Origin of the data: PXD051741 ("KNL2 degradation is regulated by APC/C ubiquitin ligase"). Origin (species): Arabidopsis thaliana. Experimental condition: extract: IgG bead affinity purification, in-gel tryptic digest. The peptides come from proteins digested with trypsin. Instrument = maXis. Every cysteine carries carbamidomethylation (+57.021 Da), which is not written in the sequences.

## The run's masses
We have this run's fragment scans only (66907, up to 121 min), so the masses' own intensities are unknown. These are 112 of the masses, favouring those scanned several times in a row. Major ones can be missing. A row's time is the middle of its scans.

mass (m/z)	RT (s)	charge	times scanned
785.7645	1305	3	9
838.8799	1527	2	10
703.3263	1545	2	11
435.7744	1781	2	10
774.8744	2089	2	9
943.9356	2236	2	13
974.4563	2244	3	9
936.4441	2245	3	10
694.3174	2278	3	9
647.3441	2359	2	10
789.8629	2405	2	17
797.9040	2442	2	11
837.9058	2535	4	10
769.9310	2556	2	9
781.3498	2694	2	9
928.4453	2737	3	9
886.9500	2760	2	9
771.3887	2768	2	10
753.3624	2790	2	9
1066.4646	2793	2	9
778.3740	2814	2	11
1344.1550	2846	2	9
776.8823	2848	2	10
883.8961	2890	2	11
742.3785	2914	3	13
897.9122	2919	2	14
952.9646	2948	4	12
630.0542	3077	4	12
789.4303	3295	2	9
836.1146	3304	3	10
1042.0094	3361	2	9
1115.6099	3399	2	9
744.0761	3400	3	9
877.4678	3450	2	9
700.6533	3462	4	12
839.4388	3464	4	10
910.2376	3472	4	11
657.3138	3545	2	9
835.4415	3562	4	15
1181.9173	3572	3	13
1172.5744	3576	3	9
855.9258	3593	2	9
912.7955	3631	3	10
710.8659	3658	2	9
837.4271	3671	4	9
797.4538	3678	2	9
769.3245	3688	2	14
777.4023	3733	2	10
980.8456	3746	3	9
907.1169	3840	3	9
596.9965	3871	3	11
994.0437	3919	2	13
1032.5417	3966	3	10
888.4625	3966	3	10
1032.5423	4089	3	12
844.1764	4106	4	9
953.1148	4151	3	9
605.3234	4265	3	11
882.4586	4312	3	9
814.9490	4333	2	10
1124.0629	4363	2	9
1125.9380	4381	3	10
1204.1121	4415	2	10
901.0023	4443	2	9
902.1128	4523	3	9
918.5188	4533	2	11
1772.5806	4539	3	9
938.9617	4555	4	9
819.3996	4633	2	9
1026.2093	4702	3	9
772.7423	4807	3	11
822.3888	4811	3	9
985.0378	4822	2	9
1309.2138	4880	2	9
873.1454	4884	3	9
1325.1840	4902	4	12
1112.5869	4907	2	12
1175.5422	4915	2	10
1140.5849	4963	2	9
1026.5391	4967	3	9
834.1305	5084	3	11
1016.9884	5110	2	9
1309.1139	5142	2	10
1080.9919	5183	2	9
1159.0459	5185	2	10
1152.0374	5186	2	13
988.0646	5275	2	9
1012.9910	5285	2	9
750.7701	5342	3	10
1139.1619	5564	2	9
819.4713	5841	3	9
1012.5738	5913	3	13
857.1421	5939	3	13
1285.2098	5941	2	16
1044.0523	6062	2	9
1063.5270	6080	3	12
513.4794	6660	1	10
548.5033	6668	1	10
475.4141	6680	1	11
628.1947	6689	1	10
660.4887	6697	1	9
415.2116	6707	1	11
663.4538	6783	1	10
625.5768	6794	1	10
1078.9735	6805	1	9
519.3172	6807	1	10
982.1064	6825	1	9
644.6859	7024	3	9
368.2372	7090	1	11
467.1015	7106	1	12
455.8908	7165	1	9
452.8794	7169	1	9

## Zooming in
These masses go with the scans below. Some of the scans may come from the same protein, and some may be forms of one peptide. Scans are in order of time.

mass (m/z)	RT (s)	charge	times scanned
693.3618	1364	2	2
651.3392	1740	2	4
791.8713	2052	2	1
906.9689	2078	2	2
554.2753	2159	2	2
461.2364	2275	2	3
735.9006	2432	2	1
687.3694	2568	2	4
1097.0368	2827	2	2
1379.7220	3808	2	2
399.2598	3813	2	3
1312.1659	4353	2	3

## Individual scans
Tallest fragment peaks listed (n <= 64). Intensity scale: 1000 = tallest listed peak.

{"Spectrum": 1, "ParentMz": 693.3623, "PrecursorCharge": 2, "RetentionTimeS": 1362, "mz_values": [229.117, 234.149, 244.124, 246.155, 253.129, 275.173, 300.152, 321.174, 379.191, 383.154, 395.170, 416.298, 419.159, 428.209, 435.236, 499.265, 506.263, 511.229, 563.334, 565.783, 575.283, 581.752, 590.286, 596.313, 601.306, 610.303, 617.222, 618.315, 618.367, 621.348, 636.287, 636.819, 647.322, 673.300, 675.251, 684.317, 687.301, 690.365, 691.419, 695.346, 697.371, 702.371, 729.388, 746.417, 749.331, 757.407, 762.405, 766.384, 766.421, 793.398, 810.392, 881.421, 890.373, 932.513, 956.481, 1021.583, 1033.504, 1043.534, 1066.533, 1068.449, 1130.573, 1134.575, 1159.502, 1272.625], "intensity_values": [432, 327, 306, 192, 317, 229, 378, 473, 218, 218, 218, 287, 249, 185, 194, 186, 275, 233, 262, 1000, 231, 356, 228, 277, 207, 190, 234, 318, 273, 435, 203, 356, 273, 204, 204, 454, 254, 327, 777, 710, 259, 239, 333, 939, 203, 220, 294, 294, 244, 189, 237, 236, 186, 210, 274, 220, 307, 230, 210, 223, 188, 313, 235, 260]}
Proposed peptide: IAASSGHAAWISSK, very high, 99%
Source protein: Riboflavin biosynthesis protein PYRR, chloroplastic (PYRR, Q9STY4)
Annotation:
234.149 y2
321.174 y3
565.783 y11^2+
601.306 y12^2+
636.819 y13^2+
695.346 b8
762.405 y7
766.384 b9
956.481 y9
1043.534 y10
1130.573 y11
1134.575 b12-18
1272.625 y13

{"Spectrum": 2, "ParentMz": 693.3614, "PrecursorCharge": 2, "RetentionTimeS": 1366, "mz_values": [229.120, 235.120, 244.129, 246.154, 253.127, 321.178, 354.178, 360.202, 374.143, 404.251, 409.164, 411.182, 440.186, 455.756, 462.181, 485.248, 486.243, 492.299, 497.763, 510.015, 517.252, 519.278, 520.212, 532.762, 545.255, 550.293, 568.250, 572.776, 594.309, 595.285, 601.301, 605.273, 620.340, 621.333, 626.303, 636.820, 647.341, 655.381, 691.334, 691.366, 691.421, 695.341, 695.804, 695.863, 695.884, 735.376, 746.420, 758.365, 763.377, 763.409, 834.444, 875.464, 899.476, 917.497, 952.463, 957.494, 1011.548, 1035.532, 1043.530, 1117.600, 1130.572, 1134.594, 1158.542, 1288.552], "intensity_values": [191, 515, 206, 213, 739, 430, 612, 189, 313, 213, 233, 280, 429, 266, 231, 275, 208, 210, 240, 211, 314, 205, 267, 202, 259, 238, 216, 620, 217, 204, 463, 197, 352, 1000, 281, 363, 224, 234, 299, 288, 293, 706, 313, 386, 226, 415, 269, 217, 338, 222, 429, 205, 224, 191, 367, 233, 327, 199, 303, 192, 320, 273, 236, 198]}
Same precursor as scan 1 and at about the same time. The peaks in common include that scan's b8, y3, y10, y11, y12^2+ and y13^2+.
Proposed peptide: IAASSGHAAWISSK, very high, 99%
Source protein: Riboflavin biosynthesis protein PYRR, chloroplastic (PYRR, Q9STY4)
Annotation:
321.178 y3
601.301 y12^2+
620.340 y5
636.820 y13^2+
691.366 y6
695.341 b8
899.476 y8
952.463 b10
1043.530 y10
1130.572 y11

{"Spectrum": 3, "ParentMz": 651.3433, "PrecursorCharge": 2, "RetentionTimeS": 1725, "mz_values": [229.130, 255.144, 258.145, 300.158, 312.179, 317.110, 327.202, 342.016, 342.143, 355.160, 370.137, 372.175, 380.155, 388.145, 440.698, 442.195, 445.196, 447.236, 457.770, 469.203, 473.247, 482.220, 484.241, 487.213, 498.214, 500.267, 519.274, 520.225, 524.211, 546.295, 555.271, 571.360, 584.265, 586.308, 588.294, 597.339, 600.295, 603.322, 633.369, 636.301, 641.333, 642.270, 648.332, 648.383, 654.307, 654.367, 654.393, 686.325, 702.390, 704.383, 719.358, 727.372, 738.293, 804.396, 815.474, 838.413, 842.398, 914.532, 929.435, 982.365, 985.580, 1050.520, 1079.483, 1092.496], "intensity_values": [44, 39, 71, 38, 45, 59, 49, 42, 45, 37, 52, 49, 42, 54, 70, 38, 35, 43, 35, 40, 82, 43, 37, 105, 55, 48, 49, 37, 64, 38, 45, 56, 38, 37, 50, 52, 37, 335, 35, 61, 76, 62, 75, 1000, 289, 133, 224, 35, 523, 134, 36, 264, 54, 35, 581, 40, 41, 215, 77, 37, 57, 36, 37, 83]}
Proposed peptide: GGSDAVIVGGNTVR, high, 90%
Source protein: Riboflavin biosynthesis protein PYRR, chloroplastic (PYRR, Q9STY4)
Annotation:
317.110 b4
327.202 int IVGG
370.137 b5-18
388.145 b5
457.770 y9^2+
469.203 b6-18
487.213 b6
546.295 y5
600.295 b7
603.322 y6
702.390 y7
815.474 y8
914.532 y9
985.580 y10

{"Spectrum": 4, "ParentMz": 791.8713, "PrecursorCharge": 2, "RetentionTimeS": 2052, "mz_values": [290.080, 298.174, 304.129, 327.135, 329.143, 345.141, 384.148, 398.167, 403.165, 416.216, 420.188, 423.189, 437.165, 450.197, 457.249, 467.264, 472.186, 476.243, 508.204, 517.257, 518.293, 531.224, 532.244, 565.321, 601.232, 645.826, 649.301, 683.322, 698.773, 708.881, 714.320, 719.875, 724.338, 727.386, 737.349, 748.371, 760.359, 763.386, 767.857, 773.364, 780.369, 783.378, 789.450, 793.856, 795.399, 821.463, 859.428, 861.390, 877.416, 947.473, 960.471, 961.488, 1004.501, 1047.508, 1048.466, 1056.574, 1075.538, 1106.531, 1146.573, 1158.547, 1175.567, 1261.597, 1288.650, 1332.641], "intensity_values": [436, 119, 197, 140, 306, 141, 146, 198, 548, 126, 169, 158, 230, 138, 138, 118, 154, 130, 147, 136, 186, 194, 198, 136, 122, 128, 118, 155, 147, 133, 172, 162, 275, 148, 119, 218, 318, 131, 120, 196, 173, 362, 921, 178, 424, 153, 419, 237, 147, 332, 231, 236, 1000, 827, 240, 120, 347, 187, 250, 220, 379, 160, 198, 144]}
Proposed peptide: YSADAAGGDASVELTR, high, 90%
Source protein: Serine/threonine-protein phosphatase BSL2 (BSL2, Q9SJF0) (or a close relative)
Annotation:
304.129 b3-18
437.165 b4
508.204 b5
518.293 y4
947.473 y9
1004.501 y10
1075.538 y11
1146.573 y12
1261.597 y13
1332.641 y14

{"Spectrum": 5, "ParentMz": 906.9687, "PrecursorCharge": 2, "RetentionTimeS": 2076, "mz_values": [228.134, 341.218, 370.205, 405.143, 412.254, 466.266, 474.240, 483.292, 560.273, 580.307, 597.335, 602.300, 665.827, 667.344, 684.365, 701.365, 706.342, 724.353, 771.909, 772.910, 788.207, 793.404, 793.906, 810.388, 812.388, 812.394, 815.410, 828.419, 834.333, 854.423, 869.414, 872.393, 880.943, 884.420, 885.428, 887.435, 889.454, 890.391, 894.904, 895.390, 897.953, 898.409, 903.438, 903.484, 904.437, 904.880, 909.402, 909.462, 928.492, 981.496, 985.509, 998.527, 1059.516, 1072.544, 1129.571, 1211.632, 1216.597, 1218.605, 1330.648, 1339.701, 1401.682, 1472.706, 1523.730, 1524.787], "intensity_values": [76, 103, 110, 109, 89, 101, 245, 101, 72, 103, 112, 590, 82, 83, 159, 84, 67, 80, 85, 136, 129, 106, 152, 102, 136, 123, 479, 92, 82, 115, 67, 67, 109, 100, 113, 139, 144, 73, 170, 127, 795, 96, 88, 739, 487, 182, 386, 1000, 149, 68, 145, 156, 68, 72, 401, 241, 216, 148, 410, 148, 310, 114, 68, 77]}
Proposed peptide: LNLAANSGSGLNVQGQNR, very high, 99%
Source protein: Probable NOT transcription complex subunit VIP2 (VIP2, Q9FPW4)
Annotation:
228.134 b2
341.218 b3
370.205 int NLAA
412.254 b4
466.266 b5-17
474.240 y4
483.292 b5
580.307 b6-17
597.335 b6
602.300 y5
665.827 y13^2+
667.344 b7-17
684.365 b7
701.365 y6
724.353 b8-17
793.404 y16^2+
793.906 y16^2+ iso1
815.410 y7
828.419 b9
885.428 b10
897.953 precursor-18^2+
928.492 y8
981.496 b11-17
985.509 y9
998.527 b11
1072.544 y10
1129.571 y11
1211.632 b13
1216.597 y12
1330.648 y13
1339.701 b14
1401.682 y14
1472.706 y15
1524.787 b16

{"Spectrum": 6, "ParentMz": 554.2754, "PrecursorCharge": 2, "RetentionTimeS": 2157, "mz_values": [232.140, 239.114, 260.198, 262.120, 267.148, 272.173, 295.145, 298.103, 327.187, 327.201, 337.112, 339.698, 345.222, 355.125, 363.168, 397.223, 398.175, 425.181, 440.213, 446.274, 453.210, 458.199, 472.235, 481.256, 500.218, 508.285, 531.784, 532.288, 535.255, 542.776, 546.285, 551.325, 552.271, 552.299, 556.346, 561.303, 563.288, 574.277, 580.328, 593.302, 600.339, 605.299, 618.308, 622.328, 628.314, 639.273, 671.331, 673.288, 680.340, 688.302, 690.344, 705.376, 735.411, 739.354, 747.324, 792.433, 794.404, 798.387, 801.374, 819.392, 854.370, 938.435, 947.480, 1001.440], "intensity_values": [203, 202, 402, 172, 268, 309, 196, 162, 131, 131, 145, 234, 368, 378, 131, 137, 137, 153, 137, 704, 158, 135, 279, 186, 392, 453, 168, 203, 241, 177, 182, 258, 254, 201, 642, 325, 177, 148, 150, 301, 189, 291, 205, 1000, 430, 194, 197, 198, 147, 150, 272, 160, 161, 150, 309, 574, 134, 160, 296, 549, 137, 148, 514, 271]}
Proposed peptide: EGEGLNYLGR, very high, 99%
Source protein: Riboflavin biosynthesis protein PYRR, chloroplastic (PYRR, Q9STY4)
Annotation:
232.140 y2
298.103 b3-18
345.222 y3
355.125 b4-18
508.285 y4
605.299 y5-17
622.328 y5
735.411 y6
792.433 y7

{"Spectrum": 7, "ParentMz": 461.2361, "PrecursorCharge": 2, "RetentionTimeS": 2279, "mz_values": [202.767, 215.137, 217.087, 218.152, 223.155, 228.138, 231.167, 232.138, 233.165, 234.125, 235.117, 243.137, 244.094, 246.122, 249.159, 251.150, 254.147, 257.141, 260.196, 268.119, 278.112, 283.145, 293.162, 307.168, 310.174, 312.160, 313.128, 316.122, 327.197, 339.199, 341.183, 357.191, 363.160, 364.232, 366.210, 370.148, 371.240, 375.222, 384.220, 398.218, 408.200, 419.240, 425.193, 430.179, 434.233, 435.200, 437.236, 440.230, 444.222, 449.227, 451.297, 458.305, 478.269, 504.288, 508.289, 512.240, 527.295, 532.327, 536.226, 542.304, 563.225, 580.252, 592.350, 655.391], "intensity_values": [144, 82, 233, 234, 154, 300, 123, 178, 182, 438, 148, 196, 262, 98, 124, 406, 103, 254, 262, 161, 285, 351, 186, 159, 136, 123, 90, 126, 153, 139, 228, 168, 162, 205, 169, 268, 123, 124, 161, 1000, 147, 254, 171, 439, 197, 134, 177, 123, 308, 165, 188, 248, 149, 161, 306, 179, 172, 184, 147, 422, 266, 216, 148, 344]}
Proposed peptide: none found

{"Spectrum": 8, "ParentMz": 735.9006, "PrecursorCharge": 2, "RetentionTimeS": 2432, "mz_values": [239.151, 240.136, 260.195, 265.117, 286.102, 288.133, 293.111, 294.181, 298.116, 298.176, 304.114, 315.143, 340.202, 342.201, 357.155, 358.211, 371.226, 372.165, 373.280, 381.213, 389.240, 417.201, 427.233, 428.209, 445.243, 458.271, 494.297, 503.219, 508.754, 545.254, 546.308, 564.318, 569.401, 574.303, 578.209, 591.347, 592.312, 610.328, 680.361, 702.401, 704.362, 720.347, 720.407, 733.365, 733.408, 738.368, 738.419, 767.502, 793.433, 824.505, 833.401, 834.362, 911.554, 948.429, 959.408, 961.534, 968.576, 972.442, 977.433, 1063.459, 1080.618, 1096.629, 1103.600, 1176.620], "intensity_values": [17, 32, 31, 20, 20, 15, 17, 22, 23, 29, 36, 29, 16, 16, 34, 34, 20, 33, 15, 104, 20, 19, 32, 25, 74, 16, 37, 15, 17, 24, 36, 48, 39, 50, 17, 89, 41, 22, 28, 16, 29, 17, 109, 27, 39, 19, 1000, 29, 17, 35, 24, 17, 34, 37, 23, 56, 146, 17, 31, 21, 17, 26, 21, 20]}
Proposed peptide: STWQGSGPTPVLIK, high, 90%
Source protein: Eukaryotic translation initiation factor isoform 4G-2 (EIF(ISO)4G2, O82233)
Annotation:
260.195 y2
357.155 b3-18
373.280 y3
503.219 b4
569.401 y5
767.502 y7
911.554 y9
968.576 y10
1096.629 y11

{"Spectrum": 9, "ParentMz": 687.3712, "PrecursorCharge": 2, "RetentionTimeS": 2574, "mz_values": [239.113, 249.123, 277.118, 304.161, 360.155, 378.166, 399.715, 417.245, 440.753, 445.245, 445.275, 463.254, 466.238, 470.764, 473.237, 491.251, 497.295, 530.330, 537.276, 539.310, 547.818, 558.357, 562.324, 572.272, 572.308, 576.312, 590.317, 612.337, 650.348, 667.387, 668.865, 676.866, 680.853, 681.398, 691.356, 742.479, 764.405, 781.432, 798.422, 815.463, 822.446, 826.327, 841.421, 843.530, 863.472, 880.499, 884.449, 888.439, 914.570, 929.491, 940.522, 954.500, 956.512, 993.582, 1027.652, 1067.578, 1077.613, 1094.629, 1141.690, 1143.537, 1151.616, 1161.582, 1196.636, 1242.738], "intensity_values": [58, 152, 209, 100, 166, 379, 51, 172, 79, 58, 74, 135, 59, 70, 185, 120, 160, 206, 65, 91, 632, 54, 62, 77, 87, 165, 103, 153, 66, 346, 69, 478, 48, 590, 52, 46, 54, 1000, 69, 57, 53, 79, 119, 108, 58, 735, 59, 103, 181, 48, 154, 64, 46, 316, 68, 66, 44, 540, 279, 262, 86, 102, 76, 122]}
Proposed peptide: IVMTQSLDLPEK, high, 90%
Source protein: Riboflavin biosynthesis protein PYRR, chloroplastic (PYRR, Q9STY4)
Annotation:
445.245 b4
888.439 b8
929.491 y8
1161.582 y10
Probably co-isolated: FETLVNHLIER [z=2] - b2 277.118, y2 304.161, b3 378.166, y3 417.245, b4 491.251, y4 530.330, b5 590.317, y5 667.387, y6 781.432, b7 841.421, y7 880.499, b8 954.500, y8 993.582, y9 1094.629, b10 1196.636

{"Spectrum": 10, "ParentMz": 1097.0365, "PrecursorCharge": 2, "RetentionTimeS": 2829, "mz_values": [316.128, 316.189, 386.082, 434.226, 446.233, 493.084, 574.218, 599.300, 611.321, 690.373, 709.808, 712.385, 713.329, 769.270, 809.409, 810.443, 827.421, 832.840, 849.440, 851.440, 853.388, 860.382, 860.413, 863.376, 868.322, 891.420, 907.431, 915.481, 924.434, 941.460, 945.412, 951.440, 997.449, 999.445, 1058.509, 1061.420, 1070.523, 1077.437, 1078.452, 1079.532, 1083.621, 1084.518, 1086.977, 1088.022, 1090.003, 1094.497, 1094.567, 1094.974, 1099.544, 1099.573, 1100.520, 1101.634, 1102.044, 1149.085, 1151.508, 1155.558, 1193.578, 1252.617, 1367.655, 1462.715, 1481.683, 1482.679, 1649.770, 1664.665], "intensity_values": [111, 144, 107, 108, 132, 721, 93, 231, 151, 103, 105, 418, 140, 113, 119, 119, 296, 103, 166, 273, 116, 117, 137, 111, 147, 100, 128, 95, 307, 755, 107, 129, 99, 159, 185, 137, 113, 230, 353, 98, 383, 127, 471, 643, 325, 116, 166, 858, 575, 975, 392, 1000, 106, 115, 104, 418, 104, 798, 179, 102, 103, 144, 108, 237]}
Proposed peptide: LEQDLIDNPPPTEADVEAAR, high, 90%
Source protein: Asparagine--tRNA ligase, cytoplasmic 1 (SYNC1, Q9SW96)
Annotation:
446.233 y4
599.300 b5
712.385 b6
809.409 b7-18
827.421 b7
860.413 y8
924.434 b8-17
941.460 b8
1058.509 y10
1088.022 precursor-18^2+
1155.558 y11
1252.617 y12
1462.715 b13
1481.683 y14
1482.679 y14 iso1

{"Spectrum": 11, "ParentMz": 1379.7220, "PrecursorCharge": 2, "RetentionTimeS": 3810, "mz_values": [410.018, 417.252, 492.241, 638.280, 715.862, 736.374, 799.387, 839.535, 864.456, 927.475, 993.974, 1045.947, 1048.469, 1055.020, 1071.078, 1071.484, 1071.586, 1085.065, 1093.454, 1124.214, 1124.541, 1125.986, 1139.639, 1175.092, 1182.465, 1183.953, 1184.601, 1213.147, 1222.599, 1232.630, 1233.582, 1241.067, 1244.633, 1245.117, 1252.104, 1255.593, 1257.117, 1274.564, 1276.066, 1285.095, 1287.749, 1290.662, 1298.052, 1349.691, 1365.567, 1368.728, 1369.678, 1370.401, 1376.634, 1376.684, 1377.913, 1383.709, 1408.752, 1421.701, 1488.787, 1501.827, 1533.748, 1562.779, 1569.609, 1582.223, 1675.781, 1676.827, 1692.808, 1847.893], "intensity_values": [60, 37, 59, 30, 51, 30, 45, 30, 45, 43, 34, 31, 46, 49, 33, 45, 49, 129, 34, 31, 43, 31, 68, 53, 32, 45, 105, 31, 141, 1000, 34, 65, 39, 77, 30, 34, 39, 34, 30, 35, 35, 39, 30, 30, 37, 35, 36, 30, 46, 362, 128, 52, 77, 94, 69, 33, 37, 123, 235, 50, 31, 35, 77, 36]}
Proposed peptide: no confident match

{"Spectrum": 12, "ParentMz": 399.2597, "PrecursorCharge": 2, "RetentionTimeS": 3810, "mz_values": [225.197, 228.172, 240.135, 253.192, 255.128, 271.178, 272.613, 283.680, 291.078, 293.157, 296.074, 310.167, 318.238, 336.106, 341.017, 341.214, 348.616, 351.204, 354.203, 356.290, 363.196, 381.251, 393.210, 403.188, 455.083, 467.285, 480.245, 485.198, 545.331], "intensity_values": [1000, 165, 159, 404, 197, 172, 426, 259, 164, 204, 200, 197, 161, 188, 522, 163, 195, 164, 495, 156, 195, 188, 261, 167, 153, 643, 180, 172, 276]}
Proposed peptide: no peptide assigned

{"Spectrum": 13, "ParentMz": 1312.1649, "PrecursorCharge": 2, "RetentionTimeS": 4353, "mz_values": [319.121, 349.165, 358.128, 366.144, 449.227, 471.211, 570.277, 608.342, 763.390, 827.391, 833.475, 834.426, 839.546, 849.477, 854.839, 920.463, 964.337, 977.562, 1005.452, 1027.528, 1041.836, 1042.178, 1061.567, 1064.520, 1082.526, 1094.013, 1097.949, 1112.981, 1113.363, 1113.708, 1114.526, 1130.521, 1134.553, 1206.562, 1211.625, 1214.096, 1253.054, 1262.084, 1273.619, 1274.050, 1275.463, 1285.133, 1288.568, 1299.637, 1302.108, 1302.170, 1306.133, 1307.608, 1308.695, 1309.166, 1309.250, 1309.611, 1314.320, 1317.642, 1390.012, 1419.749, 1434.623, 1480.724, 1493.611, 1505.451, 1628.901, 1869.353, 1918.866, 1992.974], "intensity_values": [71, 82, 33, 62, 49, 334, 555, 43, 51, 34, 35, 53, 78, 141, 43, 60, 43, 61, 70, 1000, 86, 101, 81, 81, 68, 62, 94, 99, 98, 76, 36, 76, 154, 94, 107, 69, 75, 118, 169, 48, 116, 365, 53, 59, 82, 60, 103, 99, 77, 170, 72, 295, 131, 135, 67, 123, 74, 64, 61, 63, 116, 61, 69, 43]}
Proposed peptide: (ac)-ADEIVPPATQLAAVSLENDGSTVQR, low, 60%
Source protein: Asparagine--tRNA ligase, cytoplasmic 1 (SYNC1, Q9SW96), if the peptide is right
Annotation:
358.128 b3
471.211 b4
570.277 b5
608.342 int PPATQL
1005.452 y9
1027.528 y20^2+
1064.520 b10

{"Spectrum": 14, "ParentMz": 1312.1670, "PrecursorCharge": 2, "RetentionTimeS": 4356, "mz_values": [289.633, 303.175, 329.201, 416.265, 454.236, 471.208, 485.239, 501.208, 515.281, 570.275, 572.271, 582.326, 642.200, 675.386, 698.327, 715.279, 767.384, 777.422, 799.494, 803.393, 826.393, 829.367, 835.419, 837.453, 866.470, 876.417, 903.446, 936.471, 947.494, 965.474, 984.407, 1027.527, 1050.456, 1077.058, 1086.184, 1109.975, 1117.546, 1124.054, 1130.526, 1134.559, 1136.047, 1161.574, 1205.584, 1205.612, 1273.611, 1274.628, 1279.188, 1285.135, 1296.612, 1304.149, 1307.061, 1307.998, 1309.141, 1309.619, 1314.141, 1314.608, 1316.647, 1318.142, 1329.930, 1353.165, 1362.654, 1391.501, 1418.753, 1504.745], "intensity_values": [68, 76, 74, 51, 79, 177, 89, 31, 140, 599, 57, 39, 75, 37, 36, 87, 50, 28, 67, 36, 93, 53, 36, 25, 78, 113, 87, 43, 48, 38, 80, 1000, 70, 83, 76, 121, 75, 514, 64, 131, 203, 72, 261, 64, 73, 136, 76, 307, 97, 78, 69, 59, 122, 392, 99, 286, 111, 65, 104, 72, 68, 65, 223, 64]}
Proposed peptide: (ac)-ADEIVPPATQLAAVSLENDGSTVQR, high, 90%
Source protein: Asparagine--tRNA ligase, cytoplasmic 1 (SYNC1, Q9SW96)
Annotation:
303.175 y2
471.208 b4
570.275 b5
582.326 int PATQLA
835.419 b8
876.417 y8
936.471 b9
1027.527 y20^2+
1077.058 y21^2+
1205.584 y11
1418.753 b14

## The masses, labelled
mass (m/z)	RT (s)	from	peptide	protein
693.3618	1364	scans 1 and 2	IAASSGHAAWISSK	PYRR
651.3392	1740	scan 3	GGSDAVIVGGNTVR	PYRR
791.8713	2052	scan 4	YSADAAGGDASVELTR	BSL2 (or a close relative)
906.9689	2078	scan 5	LNLAANSGSGLNVQGQNR	VIP2
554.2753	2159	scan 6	EGEGLNYLGR	PYRR
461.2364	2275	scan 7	not assigned	-
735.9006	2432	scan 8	STWQGSGPTPVLIK	EIF(ISO)4G2
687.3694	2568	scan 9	IVMTQSLDLPEK	PYRR
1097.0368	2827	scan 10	LEQDLIDNPPPTEADVEAAR	SYNC1
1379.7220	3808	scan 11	not assigned	-
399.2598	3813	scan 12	not assigned	-
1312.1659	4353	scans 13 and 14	(ac)-ADEIVPPATQLAAVSLENDGSTVQR	SYNC1

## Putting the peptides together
- Scans 1, 2, 3, 6 and 9: 4 peptides of Riboflavin biosynthesis protein PYRR, chloroplastic (PYRR, Q9STY4). These scans cover residues 200-213, 224-237, 256-267 and 567-576 of its 599 residues.
- Scans 10 and 14: 2 peptides of Asparagine--tRNA ligase, cytoplasmic 1 (SYNC1, Q9SW96). These scans cover residues 2-26 and 222-241 of its 572 residues. Scan 13 may belong here too.